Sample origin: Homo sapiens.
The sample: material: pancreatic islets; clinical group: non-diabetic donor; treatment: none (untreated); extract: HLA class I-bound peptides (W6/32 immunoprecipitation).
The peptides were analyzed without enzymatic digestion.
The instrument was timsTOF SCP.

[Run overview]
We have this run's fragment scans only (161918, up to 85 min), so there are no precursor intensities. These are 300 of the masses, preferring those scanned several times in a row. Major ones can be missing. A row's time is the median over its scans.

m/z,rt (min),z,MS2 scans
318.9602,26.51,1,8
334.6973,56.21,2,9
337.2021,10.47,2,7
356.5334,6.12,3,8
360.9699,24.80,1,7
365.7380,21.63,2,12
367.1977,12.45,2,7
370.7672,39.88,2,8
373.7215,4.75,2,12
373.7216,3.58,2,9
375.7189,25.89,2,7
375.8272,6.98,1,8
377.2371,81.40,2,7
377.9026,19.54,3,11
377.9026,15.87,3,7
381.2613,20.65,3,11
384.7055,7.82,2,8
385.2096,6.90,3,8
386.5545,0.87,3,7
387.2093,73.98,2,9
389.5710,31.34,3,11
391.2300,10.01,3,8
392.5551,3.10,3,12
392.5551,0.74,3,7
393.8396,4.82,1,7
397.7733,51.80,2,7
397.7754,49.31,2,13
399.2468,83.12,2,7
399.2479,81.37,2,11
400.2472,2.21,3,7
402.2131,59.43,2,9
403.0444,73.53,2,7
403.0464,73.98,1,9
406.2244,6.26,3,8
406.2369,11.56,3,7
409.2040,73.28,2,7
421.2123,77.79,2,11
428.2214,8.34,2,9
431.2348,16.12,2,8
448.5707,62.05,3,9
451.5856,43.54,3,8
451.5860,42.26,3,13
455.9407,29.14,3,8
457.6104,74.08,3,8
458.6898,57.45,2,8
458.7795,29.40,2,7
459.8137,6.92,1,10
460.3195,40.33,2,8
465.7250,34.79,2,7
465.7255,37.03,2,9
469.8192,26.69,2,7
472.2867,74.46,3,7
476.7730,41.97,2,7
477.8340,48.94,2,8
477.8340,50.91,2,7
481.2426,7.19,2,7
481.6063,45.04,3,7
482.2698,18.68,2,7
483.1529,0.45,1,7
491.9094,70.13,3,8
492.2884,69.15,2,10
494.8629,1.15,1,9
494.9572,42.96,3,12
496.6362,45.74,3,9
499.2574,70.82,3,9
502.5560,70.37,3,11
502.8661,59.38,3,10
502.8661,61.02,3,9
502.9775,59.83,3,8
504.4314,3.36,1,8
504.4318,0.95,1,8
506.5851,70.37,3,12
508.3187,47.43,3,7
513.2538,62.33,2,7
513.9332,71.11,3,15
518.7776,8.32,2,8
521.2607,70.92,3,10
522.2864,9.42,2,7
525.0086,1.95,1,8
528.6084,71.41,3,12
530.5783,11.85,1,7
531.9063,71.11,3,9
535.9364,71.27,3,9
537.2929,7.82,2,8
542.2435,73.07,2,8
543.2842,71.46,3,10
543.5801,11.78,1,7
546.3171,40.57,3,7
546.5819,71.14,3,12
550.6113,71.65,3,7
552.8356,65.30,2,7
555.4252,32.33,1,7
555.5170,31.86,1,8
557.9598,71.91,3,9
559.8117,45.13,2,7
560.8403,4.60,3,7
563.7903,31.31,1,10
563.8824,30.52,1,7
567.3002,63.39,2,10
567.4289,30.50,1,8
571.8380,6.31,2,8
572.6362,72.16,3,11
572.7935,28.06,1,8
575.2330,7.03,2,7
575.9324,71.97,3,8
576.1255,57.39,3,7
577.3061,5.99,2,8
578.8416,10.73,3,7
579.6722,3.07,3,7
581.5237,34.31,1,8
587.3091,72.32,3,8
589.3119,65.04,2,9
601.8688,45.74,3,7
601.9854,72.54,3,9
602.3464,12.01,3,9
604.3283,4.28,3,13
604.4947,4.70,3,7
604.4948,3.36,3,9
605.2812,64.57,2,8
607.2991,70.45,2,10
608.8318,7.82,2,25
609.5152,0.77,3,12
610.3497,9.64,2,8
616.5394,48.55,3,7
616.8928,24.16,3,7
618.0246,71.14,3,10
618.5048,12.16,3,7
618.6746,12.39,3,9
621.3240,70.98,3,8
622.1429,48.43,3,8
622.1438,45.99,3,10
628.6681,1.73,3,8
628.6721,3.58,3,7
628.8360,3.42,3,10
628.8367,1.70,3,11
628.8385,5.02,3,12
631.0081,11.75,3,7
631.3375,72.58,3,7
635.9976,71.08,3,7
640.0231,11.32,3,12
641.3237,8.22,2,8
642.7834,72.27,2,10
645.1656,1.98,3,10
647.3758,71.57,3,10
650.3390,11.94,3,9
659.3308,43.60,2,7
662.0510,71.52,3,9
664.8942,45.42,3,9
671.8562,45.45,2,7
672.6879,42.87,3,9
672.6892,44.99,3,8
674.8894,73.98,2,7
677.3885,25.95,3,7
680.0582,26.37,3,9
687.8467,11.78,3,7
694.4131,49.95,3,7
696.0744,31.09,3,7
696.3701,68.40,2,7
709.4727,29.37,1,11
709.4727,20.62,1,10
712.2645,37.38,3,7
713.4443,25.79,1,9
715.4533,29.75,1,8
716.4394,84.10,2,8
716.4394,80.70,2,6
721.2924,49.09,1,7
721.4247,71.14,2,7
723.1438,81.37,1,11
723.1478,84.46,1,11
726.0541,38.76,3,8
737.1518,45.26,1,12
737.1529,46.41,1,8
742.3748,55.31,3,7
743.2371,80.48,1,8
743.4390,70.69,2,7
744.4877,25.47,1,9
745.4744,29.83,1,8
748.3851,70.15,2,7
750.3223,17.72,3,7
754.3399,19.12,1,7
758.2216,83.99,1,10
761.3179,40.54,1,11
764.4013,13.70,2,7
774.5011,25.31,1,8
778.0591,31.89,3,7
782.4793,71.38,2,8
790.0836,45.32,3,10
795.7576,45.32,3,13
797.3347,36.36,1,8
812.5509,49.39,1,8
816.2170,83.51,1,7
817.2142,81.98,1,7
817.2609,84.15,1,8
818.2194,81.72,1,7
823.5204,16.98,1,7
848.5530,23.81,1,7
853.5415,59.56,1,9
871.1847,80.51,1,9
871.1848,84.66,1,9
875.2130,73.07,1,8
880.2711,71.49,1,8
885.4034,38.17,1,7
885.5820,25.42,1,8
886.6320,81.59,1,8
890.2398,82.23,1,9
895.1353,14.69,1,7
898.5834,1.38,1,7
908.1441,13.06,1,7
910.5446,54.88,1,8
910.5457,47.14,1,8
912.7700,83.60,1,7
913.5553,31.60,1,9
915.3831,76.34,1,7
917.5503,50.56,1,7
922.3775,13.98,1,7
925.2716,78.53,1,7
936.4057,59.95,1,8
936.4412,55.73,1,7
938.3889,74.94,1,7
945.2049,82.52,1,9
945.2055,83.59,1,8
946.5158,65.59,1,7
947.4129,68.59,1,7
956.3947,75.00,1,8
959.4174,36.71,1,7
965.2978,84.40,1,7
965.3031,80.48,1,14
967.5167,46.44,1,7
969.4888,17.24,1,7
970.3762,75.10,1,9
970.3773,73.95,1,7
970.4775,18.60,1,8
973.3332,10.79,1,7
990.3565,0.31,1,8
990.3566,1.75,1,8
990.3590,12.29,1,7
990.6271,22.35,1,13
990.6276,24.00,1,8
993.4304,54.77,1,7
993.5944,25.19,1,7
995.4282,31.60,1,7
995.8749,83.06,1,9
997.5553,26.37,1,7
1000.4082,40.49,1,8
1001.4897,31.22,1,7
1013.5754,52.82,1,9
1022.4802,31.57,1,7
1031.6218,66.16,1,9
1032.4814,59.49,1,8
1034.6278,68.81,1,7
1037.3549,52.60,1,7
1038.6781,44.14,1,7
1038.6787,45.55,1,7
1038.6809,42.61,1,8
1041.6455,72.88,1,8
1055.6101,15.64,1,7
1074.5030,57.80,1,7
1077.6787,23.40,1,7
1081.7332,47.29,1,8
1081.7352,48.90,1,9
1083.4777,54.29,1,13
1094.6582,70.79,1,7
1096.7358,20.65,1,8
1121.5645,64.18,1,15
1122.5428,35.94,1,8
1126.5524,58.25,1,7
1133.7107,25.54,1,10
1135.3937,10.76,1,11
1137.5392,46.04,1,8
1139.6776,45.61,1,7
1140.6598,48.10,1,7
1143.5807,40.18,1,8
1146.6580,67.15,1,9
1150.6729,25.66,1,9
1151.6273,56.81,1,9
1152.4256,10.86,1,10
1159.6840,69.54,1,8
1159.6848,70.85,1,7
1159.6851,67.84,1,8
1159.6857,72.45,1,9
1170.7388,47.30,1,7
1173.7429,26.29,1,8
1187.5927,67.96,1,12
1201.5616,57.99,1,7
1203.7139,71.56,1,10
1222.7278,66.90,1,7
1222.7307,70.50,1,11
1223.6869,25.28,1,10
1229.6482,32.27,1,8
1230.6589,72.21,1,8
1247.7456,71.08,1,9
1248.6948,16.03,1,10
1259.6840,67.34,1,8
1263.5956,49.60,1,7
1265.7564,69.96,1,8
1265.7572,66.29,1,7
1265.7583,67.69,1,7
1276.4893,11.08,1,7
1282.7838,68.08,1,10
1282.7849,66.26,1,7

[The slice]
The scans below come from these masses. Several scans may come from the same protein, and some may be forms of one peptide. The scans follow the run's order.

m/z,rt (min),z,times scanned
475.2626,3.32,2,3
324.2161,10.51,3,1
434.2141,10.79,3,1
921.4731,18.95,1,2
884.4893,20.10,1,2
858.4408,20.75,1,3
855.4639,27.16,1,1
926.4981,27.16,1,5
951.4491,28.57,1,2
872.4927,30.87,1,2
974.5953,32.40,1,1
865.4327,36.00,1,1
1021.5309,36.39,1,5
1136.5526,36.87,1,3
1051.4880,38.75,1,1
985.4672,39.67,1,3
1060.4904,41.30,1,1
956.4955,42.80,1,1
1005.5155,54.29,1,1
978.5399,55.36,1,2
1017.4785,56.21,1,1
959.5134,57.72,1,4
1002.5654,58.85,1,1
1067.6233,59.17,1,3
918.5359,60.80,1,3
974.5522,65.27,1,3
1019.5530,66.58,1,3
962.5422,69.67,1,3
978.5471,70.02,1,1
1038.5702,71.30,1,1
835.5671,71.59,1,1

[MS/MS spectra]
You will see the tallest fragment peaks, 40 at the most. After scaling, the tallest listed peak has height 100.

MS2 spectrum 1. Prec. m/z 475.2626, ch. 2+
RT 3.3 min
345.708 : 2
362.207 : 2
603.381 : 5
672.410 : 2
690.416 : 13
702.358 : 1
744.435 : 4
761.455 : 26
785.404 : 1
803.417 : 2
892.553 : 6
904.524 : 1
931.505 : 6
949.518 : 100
Interpretation: GMASKINTK - high, 99%
Source protein: General transcription factor II-I (GTF2I, P78347)
Peak annotations: 345.708 y6^2, 362.207 y3, 603.381 y5, 672.410 y6-H2O, 690.416 y6, 702.358 b7, 744.435 y7-NH3, 761.455 y7, 785.404 b8-H2O, 803.417 b8, 949.518 prec

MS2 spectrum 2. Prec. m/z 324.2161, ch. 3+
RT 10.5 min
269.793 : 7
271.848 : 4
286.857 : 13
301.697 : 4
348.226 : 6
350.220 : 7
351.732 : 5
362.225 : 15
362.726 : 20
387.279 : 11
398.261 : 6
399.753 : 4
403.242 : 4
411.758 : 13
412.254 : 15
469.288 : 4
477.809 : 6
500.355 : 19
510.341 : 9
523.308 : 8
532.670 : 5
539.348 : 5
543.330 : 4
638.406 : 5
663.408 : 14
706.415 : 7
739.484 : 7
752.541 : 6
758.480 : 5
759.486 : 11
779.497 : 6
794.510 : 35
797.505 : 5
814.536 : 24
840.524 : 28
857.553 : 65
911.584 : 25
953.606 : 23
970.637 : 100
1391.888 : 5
Interpretation: none found

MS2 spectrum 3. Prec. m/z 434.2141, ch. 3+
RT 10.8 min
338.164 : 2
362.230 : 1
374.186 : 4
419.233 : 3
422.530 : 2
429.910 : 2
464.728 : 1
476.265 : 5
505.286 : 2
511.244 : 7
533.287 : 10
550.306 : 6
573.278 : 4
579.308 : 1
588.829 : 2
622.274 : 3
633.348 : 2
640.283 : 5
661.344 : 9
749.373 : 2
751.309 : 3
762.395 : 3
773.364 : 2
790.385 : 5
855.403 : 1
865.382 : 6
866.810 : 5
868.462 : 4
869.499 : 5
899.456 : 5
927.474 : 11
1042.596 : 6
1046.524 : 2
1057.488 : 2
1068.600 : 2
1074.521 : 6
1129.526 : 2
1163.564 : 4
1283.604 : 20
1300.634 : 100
Interpretation: RYVGGQEHFAH - high, 99%
Source protein: Alpha-1-acid glycoprotein 1 (ORM1, P02763)
Peak annotations: 374.186 y3, 419.233 b3, 476.265 b4, 505.286 a5, 511.244 y4, 533.287 b5, 573.278 b10^2, 622.274 y5-H2O, 633.348 a6, 640.283 y5, 661.344 b6, 751.309 y6-NH3, 762.395 a7, 773.364 b7-NH3, 790.385 b7, 865.382 y8-NH3, 899.456 a8, 927.474 b8, 1046.524 a9, 1057.488 b9-NH3, 1074.521 b9, 1300.634 prec

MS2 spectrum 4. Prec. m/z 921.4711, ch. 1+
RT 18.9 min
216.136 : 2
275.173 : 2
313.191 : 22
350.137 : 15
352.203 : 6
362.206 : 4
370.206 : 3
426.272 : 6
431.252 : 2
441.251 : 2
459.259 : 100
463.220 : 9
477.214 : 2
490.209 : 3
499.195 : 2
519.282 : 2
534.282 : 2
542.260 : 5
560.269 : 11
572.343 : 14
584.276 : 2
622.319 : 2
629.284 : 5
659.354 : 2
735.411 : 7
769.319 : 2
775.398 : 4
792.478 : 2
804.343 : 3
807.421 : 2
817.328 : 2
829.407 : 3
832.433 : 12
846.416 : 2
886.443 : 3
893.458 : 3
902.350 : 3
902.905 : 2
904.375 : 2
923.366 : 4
Interpretation: GEYLPSKGA - high, 99%
Source protein: Zinc finger MYM-type protein 2 (ZMYM2, Q9UBW7)
Peak annotations: 216.136 int(SK), 275.173 y3, 313.191 int(PSK), 350.137 b3, 362.206 y4, 370.206 int(PSKG), 426.272 int(LPSK), 441.251 y5-H2O, 459.259 y5, 463.220 b4, 542.260 b5-H2O, 560.269 b5, 572.343 y6, 735.411 y7, 775.398 b7, 832.433 b8

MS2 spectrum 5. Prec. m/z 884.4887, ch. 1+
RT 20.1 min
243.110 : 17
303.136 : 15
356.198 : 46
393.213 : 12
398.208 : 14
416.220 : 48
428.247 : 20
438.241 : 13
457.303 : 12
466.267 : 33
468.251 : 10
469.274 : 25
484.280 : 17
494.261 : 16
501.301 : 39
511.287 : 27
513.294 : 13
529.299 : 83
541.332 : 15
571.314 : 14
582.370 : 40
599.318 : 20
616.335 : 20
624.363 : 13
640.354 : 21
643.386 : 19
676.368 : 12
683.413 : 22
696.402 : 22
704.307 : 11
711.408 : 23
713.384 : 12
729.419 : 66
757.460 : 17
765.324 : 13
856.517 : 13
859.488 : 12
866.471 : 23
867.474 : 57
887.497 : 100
Interpretation: TSNLLLSH - high, 99%
Source protein: Cyclin-dependent kinase 11A (CDK11A, Q9UQ88) (or a close relative)
Peak annotations: 243.110 y2, 303.136 b3, 356.198 y3, 398.208 b4-H2O, 416.220 b4, 428.247 int(SNLL), 469.274 y4, 501.301 a5, 511.287 b5-H2O, 529.299 b5, 582.370 y5, 624.363 b6-H2O, 696.402 y6, 711.408 b7-H2O, 729.419 b7, 866.471 prec-H2O, 867.474 prec-NH3

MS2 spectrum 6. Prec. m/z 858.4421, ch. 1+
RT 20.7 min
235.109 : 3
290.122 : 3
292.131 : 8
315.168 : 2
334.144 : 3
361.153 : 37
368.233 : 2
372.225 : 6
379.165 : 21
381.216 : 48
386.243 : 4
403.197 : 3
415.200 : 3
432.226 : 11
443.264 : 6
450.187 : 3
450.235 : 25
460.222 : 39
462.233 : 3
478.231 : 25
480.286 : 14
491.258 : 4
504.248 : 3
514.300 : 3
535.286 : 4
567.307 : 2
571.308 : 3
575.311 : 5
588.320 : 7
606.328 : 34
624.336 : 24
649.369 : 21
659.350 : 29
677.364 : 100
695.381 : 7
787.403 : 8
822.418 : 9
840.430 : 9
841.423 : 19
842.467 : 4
Interpretation: AYGSVKAY - high, 99%
Source protein: Annexin A2 (ANXA2, P07355) (or a close relative)
Peak annotations: 235.109 b2, 292.131 b3, 361.153 b4-H2O, 372.225 int(GSVK), 379.165 b4, 381.216 y3, 386.243 int(SVKA), 450.235 a5, 460.222 b5-H2O, 478.231 b5, 480.286 y4, 588.320 b6-H2O, 606.328 b6, 624.336 y6, 649.369 a7, 659.350 b7-H2O, 677.364 b7, 787.403 y7, 840.430 prec-H2O, 841.423 prec-NH3

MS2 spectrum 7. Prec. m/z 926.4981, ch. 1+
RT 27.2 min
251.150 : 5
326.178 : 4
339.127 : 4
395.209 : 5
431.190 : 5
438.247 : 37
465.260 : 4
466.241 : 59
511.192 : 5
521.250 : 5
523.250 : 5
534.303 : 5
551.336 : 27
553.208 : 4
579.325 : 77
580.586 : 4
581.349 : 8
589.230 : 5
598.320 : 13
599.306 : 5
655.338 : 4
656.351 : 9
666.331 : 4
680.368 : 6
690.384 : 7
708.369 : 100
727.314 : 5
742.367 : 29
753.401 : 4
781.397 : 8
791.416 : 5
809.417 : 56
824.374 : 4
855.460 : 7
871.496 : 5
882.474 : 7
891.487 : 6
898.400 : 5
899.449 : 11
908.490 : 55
Interpretation: ALSGHLETV - high, 99%
Source protein: Annexin A2 (ANXA2, P07355) (or a close relative)
Peak annotations: 251.150 int(HL), 395.209 int(LSGH), 438.247 a5, 466.241 b5, 551.336 a6, 579.325 b6, 598.320 y5, 655.338 y6, 680.368 a7, 708.369 b7, 742.367 y7, 809.417 b8, 855.460 y8, 908.490 prec-H2O

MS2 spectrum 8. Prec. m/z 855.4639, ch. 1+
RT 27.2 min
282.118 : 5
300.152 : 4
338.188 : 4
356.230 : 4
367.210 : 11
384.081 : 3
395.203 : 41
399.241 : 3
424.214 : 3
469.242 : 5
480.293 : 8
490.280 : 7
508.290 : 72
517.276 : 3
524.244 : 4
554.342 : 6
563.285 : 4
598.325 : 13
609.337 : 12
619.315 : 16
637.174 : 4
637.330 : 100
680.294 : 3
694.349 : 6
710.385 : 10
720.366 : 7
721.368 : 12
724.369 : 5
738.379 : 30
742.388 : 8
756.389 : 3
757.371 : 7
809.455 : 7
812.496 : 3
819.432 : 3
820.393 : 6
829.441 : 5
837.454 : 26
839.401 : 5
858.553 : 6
Against scan 7, the neutral mass is about 71.03 Da lighter. The peaks in common include that scan's y5. Moved by the same mass: that scan's b5 to 395.203 (b4 here), b6 to 508.290 (b5 here), b7 to 637.330 (b6 here), b8 to 738.379 (b7 here).
Interpretation: LSGHLETV - high, 99%
Source protein: Annexin A2 (ANXA2, P07355) (or a close relative)
Peak annotations: 282.118 int(SGH), 367.210 a4, 395.203 b4, 480.293 a5, 490.280 b5-H2O, 508.290 b5, 598.325 y5, 609.337 a6, 619.315 b6-H2O, 637.330 b6, 710.385 a7, 720.366 b7-H2O, 724.369 y7-H2O, 738.379 b7, 742.388 y7, 837.454 prec-H2O

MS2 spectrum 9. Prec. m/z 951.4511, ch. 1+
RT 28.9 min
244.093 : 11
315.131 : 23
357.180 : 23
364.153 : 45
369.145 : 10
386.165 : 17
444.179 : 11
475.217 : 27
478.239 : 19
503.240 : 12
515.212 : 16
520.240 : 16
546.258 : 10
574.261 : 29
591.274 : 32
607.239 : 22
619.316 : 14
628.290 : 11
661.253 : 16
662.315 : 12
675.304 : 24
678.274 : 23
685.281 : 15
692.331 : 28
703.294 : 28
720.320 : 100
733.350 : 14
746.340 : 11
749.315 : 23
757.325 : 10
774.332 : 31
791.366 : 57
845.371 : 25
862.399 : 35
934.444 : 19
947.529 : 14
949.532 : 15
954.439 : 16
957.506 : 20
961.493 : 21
Interpretation: AEYINEAAA - fairly high, 95%
Source protein: Transmembrane protein 18 (TMEM18, Q96B42)
Peak annotations: 244.093 int(NE), 315.131 int(NEA), 357.180 int(INE), 364.153 b3, 386.165 int(NEAA), 475.217 y5, 520.240 int(EYIN), 574.261 b5-NH3, 591.274 b5, 692.331 a6, 703.294 b6-NH3, 720.320 b6, 733.350 y7-H2O, 774.332 b7-NH3, 791.366 b7, 845.371 b8-NH3, 862.399 b8

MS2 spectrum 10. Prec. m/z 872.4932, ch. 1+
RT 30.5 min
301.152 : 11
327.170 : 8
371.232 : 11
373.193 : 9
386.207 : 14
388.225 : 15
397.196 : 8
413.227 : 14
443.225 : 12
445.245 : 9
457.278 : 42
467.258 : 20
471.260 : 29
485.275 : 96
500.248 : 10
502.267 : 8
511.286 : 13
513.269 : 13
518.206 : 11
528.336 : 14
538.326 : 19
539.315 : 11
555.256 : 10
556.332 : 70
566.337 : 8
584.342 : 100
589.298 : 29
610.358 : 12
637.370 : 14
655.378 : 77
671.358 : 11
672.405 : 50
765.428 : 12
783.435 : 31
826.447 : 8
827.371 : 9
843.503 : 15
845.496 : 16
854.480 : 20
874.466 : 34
Interpretation: ALVSGGVAQA - high, 98%
Source protein: E3 ubiquitin-protein ligase COP1 (COP1, Q8NHY2)
Peak annotations: 301.152 int(VSGG), 371.232 b4, 388.225 y4, 445.245 y5, 457.278 a6, 467.258 b6-H2O, 485.275 b6, 502.267 y6, 566.337 b7-H2O, 584.342 b7, 589.298 y7, 637.370 b8-H2O, 655.378 b8, 765.428 b9-H2O, 783.435 b9, 854.480 prec-H2O

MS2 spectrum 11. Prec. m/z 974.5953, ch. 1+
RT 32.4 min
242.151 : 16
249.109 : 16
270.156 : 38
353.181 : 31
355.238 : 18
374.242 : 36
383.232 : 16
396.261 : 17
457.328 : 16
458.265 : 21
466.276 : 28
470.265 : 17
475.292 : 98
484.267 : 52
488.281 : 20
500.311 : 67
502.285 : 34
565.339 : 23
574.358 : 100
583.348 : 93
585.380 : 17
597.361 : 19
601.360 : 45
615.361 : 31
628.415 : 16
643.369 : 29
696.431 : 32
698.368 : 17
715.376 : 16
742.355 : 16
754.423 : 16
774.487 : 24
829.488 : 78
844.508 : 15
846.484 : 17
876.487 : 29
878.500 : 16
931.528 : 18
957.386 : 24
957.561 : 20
Interpretation: LSSLVTLNK - fairly high, 95%
Source protein: Rho guanine nucleotide exchange factor 7 (ARHGEF7, Q14155)
Peak annotations: 374.242 y3, 383.232 b4-H2O, 458.265 y4-NH3, 475.292 y4, 500.311 b5, 574.358 y5, 583.348 b6-H2O, 601.360 b6, 696.431 b7-H2O, 774.487 y7, 957.561 prec-NH3

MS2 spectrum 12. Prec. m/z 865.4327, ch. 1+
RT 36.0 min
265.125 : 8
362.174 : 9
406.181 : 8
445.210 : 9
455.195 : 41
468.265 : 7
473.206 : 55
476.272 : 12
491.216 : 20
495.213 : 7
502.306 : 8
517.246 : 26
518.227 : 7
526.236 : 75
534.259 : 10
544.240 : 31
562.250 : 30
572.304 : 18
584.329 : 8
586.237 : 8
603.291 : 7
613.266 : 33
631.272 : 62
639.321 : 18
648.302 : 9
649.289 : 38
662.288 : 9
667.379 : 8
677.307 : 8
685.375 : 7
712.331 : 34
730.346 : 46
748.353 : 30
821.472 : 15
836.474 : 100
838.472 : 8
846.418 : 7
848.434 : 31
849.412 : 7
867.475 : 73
Interpretation: EPYTASVV - high, 99%
Source protein: Cyclic AMP-responsive element-binding protein 3-like protein 2 (CREB3L2, Q70SY1)
Peak annotations: 362.174 a3, 473.206 b4-H2O, 476.272 y5, 491.216 b4, 534.259 a5, 544.240 b5-H2O, 562.250 b5, 631.272 b6-H2O, 649.289 b6, 730.346 b7-H2O, 748.353 b7

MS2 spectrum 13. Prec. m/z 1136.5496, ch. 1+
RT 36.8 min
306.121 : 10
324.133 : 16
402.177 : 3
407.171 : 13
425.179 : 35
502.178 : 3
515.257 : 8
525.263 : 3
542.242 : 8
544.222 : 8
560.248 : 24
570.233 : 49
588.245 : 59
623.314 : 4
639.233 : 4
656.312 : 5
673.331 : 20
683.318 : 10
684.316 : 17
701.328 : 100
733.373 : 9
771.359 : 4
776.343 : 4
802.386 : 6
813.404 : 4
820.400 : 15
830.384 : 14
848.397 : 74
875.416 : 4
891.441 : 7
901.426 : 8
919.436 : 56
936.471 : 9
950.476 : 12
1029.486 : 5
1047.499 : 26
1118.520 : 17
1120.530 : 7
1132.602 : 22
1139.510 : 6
Interpretation: GEHTYLFAQA - high, 99%
Source protein: Negative elongation factor C/D (NELFCD, Q8IXH7)
Peak annotations: 324.133 b3, 402.177 int(HTY), 425.179 b4, 515.257 int(HTYL), 560.248 a5, 570.233 b5-H2O, 588.245 b5, 673.331 a6, 683.318 b6-H2O, 701.328 b6, 820.400 a7, 830.384 b7-H2O, 848.397 b7, 891.441 a8, 901.426 b8-H2O, 919.436 b8, 950.476 y8, 1029.486 b9-H2O, 1047.499 b9, 1118.520 prec-H2O

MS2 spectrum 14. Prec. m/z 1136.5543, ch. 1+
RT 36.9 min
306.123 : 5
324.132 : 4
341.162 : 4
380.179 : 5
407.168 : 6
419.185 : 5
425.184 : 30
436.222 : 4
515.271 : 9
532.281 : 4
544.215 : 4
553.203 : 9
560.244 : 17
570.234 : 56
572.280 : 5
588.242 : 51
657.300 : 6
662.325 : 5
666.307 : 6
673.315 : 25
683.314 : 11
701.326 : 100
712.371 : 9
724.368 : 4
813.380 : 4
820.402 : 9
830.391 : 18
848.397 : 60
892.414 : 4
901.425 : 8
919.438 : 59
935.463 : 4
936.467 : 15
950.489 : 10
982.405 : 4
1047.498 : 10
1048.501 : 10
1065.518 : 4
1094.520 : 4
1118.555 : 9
Same precursor as scan 13 and at about the same time. Shared peaks include scan 13's b3, b4, b5, b6, b7, b8, b9 and y8.
Interpretation: GEHTYLFAQA - high, 99%
Source protein: Negative elongation factor C/D (NELFCD, Q8IXH7)
Peak annotations: 324.132 b3, 425.184 b4, 436.222 y4, 515.271 int(HTYL), 532.281 y5-NH3, 560.244 a5, 570.234 b5-H2O, 588.242 b5, 683.314 b6-H2O, 701.326 b6, 712.371 y6, 820.402 a7, 830.391 b7-H2O, 848.397 b7, 901.425 b8-H2O, 919.438 b8, 950.489 y8, 1047.498 b9, 1048.501 b9+i

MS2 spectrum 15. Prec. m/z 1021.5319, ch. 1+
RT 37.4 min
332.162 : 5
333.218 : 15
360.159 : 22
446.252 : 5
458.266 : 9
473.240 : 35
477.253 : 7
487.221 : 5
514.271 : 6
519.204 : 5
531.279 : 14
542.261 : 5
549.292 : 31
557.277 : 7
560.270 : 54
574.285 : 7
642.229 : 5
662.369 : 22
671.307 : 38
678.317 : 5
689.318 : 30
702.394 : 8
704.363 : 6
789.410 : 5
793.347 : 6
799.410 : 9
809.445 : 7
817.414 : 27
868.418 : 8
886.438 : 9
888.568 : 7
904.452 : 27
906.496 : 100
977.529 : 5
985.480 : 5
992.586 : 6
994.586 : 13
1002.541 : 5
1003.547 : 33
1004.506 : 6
Interpretation: DPFLSEKSV - high, 99%
Source protein: Cyclic AMP-responsive element-binding protein 3-like protein 2 (CREB3L2, Q70SY1)
Peak annotations: 332.162 a3, 333.218 y3, 360.159 b3, 458.266 int(LSEK), 473.240 b4, 531.279 y5-H2O, 542.261 b5-H2O, 549.292 y5, 560.270 b5, 574.285 int(PFLSE), 662.369 y6, 671.307 b6-H2O, 689.318 b6, 702.394 int(PFLSEK), 789.410 a7, 799.410 b7-H2O, 809.445 y7, 817.414 b7, 886.438 b8-H2O, 904.452 b8, 906.496 y8, 1004.506 prec-NH3

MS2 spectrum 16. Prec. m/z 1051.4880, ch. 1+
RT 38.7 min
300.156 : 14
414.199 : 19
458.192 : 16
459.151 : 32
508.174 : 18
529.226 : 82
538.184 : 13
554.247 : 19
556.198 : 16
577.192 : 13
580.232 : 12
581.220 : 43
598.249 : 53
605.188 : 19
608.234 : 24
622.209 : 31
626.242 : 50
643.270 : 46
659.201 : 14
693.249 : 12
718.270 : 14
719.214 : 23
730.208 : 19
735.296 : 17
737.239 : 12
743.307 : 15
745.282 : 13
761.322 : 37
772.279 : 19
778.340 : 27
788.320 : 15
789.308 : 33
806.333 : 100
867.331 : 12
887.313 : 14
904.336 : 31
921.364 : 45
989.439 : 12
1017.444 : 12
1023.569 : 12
Interpretation: ALDNDNYNL - high, 99%
Source protein: Glycogen debranching enzyme (AGL, P35573)
Peak annotations: 300.156 b3, 414.199 b4, 458.192 int(LDND), 459.151 int(DNDN), 529.226 b5, 626.242 b6-NH3, 643.270 b6, 735.296 y6-NH3, 778.340 a7, 788.320 b7-H2O, 789.308 b7-NH3, 806.333 b7

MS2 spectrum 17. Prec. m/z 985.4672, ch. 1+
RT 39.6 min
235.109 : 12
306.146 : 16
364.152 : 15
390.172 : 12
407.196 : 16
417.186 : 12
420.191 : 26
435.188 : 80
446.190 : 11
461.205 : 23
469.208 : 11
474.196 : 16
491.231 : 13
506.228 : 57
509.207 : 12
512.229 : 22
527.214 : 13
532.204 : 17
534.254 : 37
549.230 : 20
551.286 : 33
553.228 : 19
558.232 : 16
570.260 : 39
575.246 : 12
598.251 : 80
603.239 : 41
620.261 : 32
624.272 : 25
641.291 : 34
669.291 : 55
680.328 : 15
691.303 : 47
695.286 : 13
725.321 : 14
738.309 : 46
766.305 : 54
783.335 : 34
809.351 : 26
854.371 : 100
Interpretation: YAAEYANAL - high, 99%
Source protein: Dual oxidase maturation factor 2 (DUOXA2, Q1HG44)
Peak annotations: 235.109 b2, 306.146 b3, 364.152 int(AEY), 407.196 a4, 420.191 int(YANA), 435.188 b4, 534.254 y5-NH3, 551.286 y5, 570.260 a5, 598.251 b5, 641.291 a6, 669.291 b6, 680.328 y6, 766.305 b7-NH3, 783.335 b7, 854.371 b8

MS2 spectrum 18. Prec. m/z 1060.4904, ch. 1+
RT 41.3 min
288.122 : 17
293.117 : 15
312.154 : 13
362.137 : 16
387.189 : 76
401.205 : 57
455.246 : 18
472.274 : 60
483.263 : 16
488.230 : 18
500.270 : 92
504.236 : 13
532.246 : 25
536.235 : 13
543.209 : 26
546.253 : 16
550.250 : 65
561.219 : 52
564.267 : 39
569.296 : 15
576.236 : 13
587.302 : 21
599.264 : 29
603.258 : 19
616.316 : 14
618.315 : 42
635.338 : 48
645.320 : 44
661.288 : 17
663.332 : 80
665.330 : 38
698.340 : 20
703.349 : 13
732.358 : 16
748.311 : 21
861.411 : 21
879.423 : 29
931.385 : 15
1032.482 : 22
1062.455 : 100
Interpretation: ITADVYSEY - high, 99%
Source protein: Transmembrane anterior posterior transformation protein 1 homolog (TAPT1, Q6NXT6)
Peak annotations: 288.122 int(TAD), 293.117 y2-H2O, 387.189 int(TADV), 401.205 b4, 472.274 a5, 500.270 b5, 543.209 y4-H2O, 561.219 y4, 635.338 a6, 645.320 b6-H2O, 663.332 b6, 732.358 b7-H2O, 861.411 b8-H2O, 879.423 b8

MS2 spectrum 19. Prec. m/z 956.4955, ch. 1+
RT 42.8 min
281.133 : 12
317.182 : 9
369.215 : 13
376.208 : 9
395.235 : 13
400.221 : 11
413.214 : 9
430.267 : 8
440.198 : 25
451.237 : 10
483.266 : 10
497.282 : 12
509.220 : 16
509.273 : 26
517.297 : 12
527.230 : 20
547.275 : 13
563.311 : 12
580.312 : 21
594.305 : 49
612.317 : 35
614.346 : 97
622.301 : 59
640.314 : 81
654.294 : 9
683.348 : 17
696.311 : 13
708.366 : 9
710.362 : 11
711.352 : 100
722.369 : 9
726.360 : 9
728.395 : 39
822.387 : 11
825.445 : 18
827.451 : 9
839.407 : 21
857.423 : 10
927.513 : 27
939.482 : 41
Interpretation: MPNPSLAQV - high, 99%
Source protein: HAUS augmin-like complex subunit 1 (HAUS1, Q96CS2)
Peak annotations: 317.182 y3, 369.215 int(PSLA), 400.221 int(SLAQ), 430.267 y4, 440.198 b4, 509.220 b5-H2O, 509.273 int(PNPSL), 517.297 y5, 527.230 b5, 580.312 int(PNPSLA), 612.317 a6, 614.346 y6, 622.301 b6-H2O, 640.314 b6, 683.348 a7, 711.352 b7, 728.395 y7, 822.387 b8-NH3, 825.445 y8, 839.407 b8

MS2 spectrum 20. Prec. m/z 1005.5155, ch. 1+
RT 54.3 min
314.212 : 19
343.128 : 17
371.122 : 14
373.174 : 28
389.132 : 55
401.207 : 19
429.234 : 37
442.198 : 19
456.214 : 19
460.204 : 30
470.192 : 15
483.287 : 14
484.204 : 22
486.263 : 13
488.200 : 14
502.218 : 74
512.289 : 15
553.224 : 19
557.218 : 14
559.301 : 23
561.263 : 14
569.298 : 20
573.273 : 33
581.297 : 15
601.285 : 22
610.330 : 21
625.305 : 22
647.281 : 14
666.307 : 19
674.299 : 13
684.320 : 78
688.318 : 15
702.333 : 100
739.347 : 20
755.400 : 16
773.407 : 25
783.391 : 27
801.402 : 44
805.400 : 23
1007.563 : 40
Interpretation: SLLDGTDVSV - high, 99%
Source protein: Band 4.1-like protein 5 (EPB41L5, Q9HCM4)
Peak annotations: 314.212 b3, 373.174 int(GTDV), 389.132 int(DGTD), 401.207 y4-H2O, 429.234 b4, 486.263 b5, 569.298 b6-H2O, 674.299 y7-H2O, 684.320 b7-H2O, 702.333 b7, 773.407 a8, 783.391 b8-H2O, 801.402 b8, 805.400 y8

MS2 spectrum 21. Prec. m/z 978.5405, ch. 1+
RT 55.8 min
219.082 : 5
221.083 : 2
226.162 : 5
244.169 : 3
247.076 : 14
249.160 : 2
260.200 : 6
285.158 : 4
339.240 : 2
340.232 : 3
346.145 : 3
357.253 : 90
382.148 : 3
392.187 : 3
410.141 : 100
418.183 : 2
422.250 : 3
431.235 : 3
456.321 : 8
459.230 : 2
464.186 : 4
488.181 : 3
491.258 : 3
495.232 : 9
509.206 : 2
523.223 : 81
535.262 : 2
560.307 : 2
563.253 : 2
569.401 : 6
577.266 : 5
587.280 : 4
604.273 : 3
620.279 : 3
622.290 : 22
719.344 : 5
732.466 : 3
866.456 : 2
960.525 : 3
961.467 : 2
Interpretation: DMYLVPKL - high, 99%
Source protein: DNA-directed RNA polymerase III subunit RPC3 (POLR3C, Q9BUI4)
Peak annotations: 219.082 a2, 247.076 b2, 260.200 y2, 339.240 y3-H2O, 357.253 y3, 382.148 a3, 410.141 b3, 456.321 y4, 495.232 a4, 523.223 b4, 569.401 y5, 604.273 b5-H2O, 622.290 b5, 719.344 b6, 732.466 y6, 960.525 prec-H2O

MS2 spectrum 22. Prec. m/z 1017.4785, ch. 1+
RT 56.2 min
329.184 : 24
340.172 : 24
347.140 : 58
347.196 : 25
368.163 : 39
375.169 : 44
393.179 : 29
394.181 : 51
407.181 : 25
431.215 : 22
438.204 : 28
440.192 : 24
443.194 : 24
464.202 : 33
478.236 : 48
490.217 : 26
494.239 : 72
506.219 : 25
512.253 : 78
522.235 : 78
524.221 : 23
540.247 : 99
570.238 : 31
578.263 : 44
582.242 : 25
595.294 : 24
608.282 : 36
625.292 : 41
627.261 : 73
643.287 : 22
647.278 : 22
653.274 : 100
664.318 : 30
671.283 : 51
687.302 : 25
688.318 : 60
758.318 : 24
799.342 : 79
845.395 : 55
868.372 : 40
Interpretation: TAYGFMQSI - high, 99%
Source protein: Lysosomal dipeptide transporter MFSD1 (MFSD1, Q9H3U5)
Peak annotations: 329.184 y3-H2O, 347.140 int(MQS), 347.196 y3, 368.163 int(YGF), 375.169 b4-H2O, 393.179 b4, 407.181 int(FMQ), 464.202 int(GFMQ), 478.236 y4, 512.253 a5, 522.235 b5-H2O, 540.247 b5, 608.282 y5-NH3, 625.292 y5, 643.287 a6, 653.274 b6-H2O, 664.318 y6-H2O, 671.283 b6, 799.342 b7, 845.395 y7, 868.372 b8-H2O

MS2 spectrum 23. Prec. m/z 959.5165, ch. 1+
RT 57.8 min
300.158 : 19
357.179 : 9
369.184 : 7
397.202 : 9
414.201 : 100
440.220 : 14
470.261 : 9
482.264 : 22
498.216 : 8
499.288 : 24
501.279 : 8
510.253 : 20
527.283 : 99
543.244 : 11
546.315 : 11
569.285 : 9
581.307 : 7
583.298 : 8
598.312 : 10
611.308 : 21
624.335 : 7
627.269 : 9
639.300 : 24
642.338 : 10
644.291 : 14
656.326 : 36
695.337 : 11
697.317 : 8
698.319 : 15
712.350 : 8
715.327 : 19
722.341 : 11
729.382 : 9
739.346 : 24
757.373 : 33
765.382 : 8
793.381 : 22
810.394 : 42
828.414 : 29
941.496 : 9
Interpretation: DALNIETAI - high, 99%
Source protein: Annexin A2 (ANXA2, P07355) (or a close relative)
Peak annotations: 300.158 b3, 357.179 int(NIE), 414.201 b4, 470.261 int(LNIE), 499.288 a5, 510.253 b5-NH3, 527.283 b5, 546.315 y5, 639.300 b6-NH3, 656.326 b6, 729.382 a7, 757.373 b7, 810.394 b8-H2O, 828.414 b8, 941.496 prec-H2O

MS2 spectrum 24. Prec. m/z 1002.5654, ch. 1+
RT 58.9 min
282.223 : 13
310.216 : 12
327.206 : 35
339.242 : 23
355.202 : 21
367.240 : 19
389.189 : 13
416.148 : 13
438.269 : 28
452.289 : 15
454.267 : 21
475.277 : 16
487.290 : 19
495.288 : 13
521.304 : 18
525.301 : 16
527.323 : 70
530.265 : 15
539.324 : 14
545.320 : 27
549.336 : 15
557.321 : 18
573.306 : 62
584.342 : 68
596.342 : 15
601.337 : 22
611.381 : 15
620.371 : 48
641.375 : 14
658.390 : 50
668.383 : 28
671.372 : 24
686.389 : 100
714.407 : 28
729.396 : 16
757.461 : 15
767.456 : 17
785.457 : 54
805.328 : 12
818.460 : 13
Interpretation: ALFSGPLVQA - high, 99%
Source protein: Talin rod domain-containing protein 1 (TLNRD1, Q9H1K6)
Peak annotations: 310.216 int(PLV), 355.202 int(SGPL), 367.240 int(GPLV), 389.189 int(FSGP), 438.269 int(PLVQ), 527.323 y5, 573.306 b6, 584.342 y6, 658.390 a7, 668.383 b7-H2O, 671.372 y7, 686.389 b7, 757.461 a8, 767.456 b8-H2O, 785.457 b8

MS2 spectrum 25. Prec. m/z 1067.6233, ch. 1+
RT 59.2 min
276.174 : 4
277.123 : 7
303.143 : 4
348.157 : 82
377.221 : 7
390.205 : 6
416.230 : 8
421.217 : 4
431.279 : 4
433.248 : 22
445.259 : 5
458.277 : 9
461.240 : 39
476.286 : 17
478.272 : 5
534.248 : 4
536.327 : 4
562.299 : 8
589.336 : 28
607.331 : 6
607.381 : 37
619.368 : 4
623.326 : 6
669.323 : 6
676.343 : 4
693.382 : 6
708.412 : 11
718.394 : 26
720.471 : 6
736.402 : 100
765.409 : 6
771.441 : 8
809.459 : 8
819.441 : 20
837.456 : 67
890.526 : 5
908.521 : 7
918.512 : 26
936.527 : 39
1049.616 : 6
Interpretation: AEFIKFTVI - high, 99%
Source protein: General transcription factor II-I (GTF2I, P78347) (or a close relative)
Peak annotations: 276.174 int(KF), 277.123 int(EF), 348.157 b3, 377.221 int(KFT), 390.205 int(EFI), 433.248 a4, 461.240 b4, 476.286 int(KFTV), 536.327 int(FIKF), 589.336 b5, 607.381 y5, 708.412 a6, 718.394 b6-H2O, 720.471 y6, 736.402 b6, 809.459 a7, 819.441 b7-H2O, 837.456 b7, 908.521 a8, 918.512 b8-H2O, 936.527 b8, 1049.616 prec-H2O

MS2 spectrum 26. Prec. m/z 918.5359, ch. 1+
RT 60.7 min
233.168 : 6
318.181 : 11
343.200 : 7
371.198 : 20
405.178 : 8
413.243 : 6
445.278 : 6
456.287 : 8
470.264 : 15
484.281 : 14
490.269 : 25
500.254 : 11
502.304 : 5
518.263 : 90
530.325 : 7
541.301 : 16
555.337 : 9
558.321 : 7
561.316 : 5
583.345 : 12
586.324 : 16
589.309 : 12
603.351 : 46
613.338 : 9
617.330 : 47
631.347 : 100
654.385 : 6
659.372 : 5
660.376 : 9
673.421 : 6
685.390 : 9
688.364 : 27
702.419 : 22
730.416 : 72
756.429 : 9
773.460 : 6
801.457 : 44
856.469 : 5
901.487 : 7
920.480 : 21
Interpretation: FIGAEIVAV - high, 99%
Source protein: Dual oxidase maturation factor 2 (DUOXA2, Q1HG44)
Peak annotations: 233.168 a2, 318.181 b3, 371.198 int(IGAE), 413.243 int(AEIV), 490.269 a5, 500.254 b5-H2O, 518.263 b5, 530.325 y5, 583.345 y6-H2O, 603.351 a6, 613.338 b6-H2O, 631.347 b6, 702.419 a7, 730.416 b7, 773.460 a8, 801.457 b8

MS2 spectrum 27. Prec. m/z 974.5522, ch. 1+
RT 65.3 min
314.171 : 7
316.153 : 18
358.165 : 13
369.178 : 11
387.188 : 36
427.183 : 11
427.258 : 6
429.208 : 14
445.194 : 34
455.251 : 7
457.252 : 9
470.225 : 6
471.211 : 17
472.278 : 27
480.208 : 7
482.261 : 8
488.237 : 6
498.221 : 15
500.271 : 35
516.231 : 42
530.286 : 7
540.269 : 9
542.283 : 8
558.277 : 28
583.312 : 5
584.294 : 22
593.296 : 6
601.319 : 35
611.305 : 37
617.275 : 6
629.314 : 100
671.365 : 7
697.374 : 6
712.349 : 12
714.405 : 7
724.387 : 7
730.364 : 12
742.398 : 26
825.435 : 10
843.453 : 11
Interpretation: ALSDLEITL - high, 98%
Source protein: Fermitin family homolog 2 (FERMT2, Q96AC1)
Peak annotations: 316.153 int(LSD), 358.165 int(DLE), 369.178 b4-H2O, 387.188 b4, 445.194 int(SDLE), 472.278 a5, 482.261 b5-H2O, 500.271 b5, 601.319 a6, 611.305 b6-H2O, 629.314 b6, 714.405 a7, 724.387 b7-H2O, 742.398 b7, 825.435 b8-H2O, 843.453 b8

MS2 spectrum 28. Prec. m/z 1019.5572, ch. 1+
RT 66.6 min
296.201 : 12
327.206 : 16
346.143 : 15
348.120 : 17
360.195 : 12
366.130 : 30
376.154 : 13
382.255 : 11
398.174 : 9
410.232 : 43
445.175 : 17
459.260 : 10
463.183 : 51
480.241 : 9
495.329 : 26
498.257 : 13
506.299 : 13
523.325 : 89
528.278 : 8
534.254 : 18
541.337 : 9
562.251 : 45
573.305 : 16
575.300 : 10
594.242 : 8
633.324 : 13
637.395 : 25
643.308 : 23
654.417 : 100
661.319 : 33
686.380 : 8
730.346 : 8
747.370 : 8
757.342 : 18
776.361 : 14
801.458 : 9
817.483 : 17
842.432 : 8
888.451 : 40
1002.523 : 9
Interpretation: DSYPVVNLI - high, 99%
Source protein: NADPH-dependent diflavin oxidoreductase 1 (NDOR1, Q9UHB4)
Peak annotations: 296.201 int(PVV), 327.206 int(VNL), 360.195 int(YPV), 366.130 b3, 445.175 b4-H2O, 459.260 int(YPVV), 463.183 b4, 523.325 int(PVVNL), 534.254 a5, 562.251 b5, 633.324 a6, 637.395 y6-NH3, 643.308 b6-H2O, 654.417 y6, 661.319 b6, 817.483 y7, 888.451 b8, 1002.523 prec-NH3

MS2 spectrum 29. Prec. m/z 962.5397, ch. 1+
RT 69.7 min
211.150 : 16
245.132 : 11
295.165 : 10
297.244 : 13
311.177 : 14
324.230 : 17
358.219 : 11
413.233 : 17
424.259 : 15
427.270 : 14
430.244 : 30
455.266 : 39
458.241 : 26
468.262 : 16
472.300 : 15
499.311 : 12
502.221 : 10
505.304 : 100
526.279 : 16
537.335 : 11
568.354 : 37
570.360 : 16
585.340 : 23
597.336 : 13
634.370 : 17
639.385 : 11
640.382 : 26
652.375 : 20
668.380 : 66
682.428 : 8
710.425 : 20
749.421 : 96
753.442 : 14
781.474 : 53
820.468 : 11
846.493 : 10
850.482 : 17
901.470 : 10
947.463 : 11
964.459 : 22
Interpretation: AAAPFPLLY - high, 99%
Source protein: Class E basic helix-loop-helix protein 41 (BHLHE41, Q9C0J9)
Peak annotations: 245.132 int(PF), 295.165 y2, 311.177 b4, 324.230 int(PLL), 358.219 int(FPL), 430.244 a5, 455.266 int(PFPL), 458.241 b5, 505.304 y4, 568.354 int(PFPLL), 640.382 a7, 652.375 y5, 668.380 b7, 749.421 y6, 781.474 b8, 820.468 y7

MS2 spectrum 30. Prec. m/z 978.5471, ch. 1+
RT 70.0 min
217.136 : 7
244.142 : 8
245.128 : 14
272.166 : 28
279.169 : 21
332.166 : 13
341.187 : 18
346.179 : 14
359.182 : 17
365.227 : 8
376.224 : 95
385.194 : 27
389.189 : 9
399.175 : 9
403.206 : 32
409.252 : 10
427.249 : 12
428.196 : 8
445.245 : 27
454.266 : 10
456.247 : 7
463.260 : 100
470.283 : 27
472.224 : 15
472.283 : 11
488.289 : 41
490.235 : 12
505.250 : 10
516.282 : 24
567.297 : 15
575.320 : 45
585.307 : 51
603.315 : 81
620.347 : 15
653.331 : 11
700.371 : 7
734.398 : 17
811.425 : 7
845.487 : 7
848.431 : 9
Interpretation: MLTGISPFL - high, 99%
Source protein: Serine/threonine-protein kinase 17A (STK17A, Q9UEE5)
Peak annotations: 217.136 a2, 245.128 b2, 279.169 y2, 346.179 b3, 376.224 y3, 385.194 b4-H2O, 403.206 b4, 445.245 y4-H2O, 463.260 y4, 488.289 a5, 516.282 b5, 575.320 a6, 585.307 b6-H2O, 603.315 b6, 700.371 b7, 734.398 y7

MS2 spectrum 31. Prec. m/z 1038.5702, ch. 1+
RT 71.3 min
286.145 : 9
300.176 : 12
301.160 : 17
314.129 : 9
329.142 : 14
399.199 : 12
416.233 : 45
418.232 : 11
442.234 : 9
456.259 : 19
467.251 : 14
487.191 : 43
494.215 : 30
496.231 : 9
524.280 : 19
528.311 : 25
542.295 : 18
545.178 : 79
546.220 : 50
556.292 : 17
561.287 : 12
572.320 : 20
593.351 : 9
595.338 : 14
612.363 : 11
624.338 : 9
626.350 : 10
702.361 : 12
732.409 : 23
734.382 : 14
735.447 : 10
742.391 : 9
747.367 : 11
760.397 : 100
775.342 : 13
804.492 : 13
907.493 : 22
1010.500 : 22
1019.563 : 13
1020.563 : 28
Interpretation: (-17.03)-QILEGVHFL - high, 99%
Source protein: Serine/threonine-protein kinase 17A (STK17A, Q9UEE5)
Peak annotations: 286.145 int(EGV), 416.233 y3, 467.251 b4, 524.280 b5, 572.320 y5, 732.409 a7, 742.391 b7-H2O, 760.397 b7, 907.493 b8, 1020.563 prec-H2O

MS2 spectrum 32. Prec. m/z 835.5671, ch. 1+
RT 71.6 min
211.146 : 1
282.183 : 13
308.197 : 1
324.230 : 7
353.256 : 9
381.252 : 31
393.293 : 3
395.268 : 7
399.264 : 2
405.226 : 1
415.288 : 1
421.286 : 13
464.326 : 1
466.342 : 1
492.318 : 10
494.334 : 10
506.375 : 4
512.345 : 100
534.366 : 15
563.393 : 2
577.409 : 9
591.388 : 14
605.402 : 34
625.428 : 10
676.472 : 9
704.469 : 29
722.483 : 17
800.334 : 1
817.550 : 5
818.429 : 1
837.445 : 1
Interpretation: IPLPLAVL - medium, 75% / IPIPLAVI - very low, 20%
Leucine and isoleucine cannot be told apart here.
Source protein: Transmembrane anterior posterior transformation protein 1 homolog (TAPT1, Q6NXT6) (or a close relative)
Peak annotations, taking the likeliest candidate: 211.146 b2, 282.183 int(PLA), 308.197 int(PLP), 324.230 b3, 381.252 int(PLAV), 393.293 a4, 395.268 int(LPLA), 415.288 y4, 421.286 b4, 492.318 int(PLPLA), 506.375 a5, 512.345 y5, 534.366 b5, 577.409 a6, 591.388 int(PLPLAV), 605.402 b6, 625.428 y6, 676.472 a7, 704.469 b7, 722.483 y7, 817.550 prec-H2O

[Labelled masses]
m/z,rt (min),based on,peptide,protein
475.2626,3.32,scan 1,GMASKINTK,GTF2I
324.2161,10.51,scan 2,no label,-
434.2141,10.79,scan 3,RYVGGQEHFAH,ORM1
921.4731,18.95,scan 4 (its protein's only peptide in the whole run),GEYLPSKGA,ZMYM2 (rests on one peptide)
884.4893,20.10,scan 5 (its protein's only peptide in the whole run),TSNLLLSH,CDK11A (or a close relative) (rests on one peptide)
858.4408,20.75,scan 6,AYGSVKAY,ANXA2 (or a close relative)
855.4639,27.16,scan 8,LSGHLETV,ANXA2 (or a close relative)
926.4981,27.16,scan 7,ALSGHLETV,ANXA2 (or a close relative)
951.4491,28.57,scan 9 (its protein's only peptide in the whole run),AEYINEAAA,TMEM18 (rests on one peptide)
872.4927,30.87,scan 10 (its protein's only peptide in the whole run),ALVSGGVAQA,COP1 (rests on one peptide)
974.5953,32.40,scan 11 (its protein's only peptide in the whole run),LSSLVTLNK,ARHGEF7 (rests on one peptide)
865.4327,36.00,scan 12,EPYTASVV,CREB3L2
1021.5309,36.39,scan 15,DPFLSEKSV,CREB3L2
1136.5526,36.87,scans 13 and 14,GEHTYLFAQA,NELFCD
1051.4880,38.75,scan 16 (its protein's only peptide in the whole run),ALDNDNYNL,AGL (rests on one peptide)
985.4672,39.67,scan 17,YAAEYANAL,DUOXA2
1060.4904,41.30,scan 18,ITADVYSEY,TAPT1
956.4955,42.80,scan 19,MPNPSLAQV,HAUS1
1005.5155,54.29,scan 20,SLLDGTDVSV,EPB41L5
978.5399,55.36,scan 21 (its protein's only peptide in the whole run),DMYLVPKL,POLR3C (rests on one peptide)
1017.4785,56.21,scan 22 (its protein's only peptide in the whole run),TAYGFMQSI,MFSD1 (rests on one peptide)
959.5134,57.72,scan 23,DALNIETAI,ANXA2 (or a close relative)
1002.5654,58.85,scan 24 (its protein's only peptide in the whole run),ALFSGPLVQA,TLNRD1 (rests on one peptide)
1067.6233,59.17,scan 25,AEFIKFTVI,GTF2I (or a close relative)
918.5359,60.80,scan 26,FIGAEIVAV,DUOXA2
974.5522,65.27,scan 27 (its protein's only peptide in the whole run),ALSDLEITL,FERMT2 (rests on one peptide)
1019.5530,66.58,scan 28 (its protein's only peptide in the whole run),DSYPVVNLI,NDOR1 (rests on one peptide)
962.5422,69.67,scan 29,AAAPFPLLY,BHLHE41
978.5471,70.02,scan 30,MLTGISPFL,STK17A
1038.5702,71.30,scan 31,(-17.03)-QILEGVHFL,STK17A
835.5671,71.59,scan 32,IPLPLAVL (I or L uncertain),TAPT1 (or a close relative)

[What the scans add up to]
- Scans 1 and 25: 2 peptides of General transcription factor II-I (GTF2I, P78347). These scans cover residues 656-664 and 933-941 of its 998 residues. 1 of the peptides could also come from a close relative.
- Scans 6, 7, 8 and 23: 4 peptides of Annexin A2 (ANXA2, P07355). These scans cover residues 23-30, 38-46 and 90-98 of its 339 residues. Each could also come from a close relative.
- Scans 12 and 15: 2 peptides of Cyclic AMP-responsive element-binding protein 3-like protein 2 (CREB3L2, Q70SY1). These scans cover residues 54-62 and 417-424 of its 520 residues.
- Scans 17 and 26: 2 peptides of Dual oxidase maturation factor 2 (DUOXA2, Q1HG44). These scans cover residues 62-70 and 138-146 of its 320 residues.
- Scans 18 and 32: 2 peptides of Transmembrane anterior posterior transformation protein 1 homolog (TAPT1, Q6NXT6). These scans cover residues 366-374 and 405-412 of its 567 residues. 1 of the peptides could also come from a close relative.
- Scans 30 and 31: 2 peptides of Serine/threonine-protein kinase 17A (STK17A, Q9UEE5). These scans cover residues 169-177 and 256-264 of its 414 residues.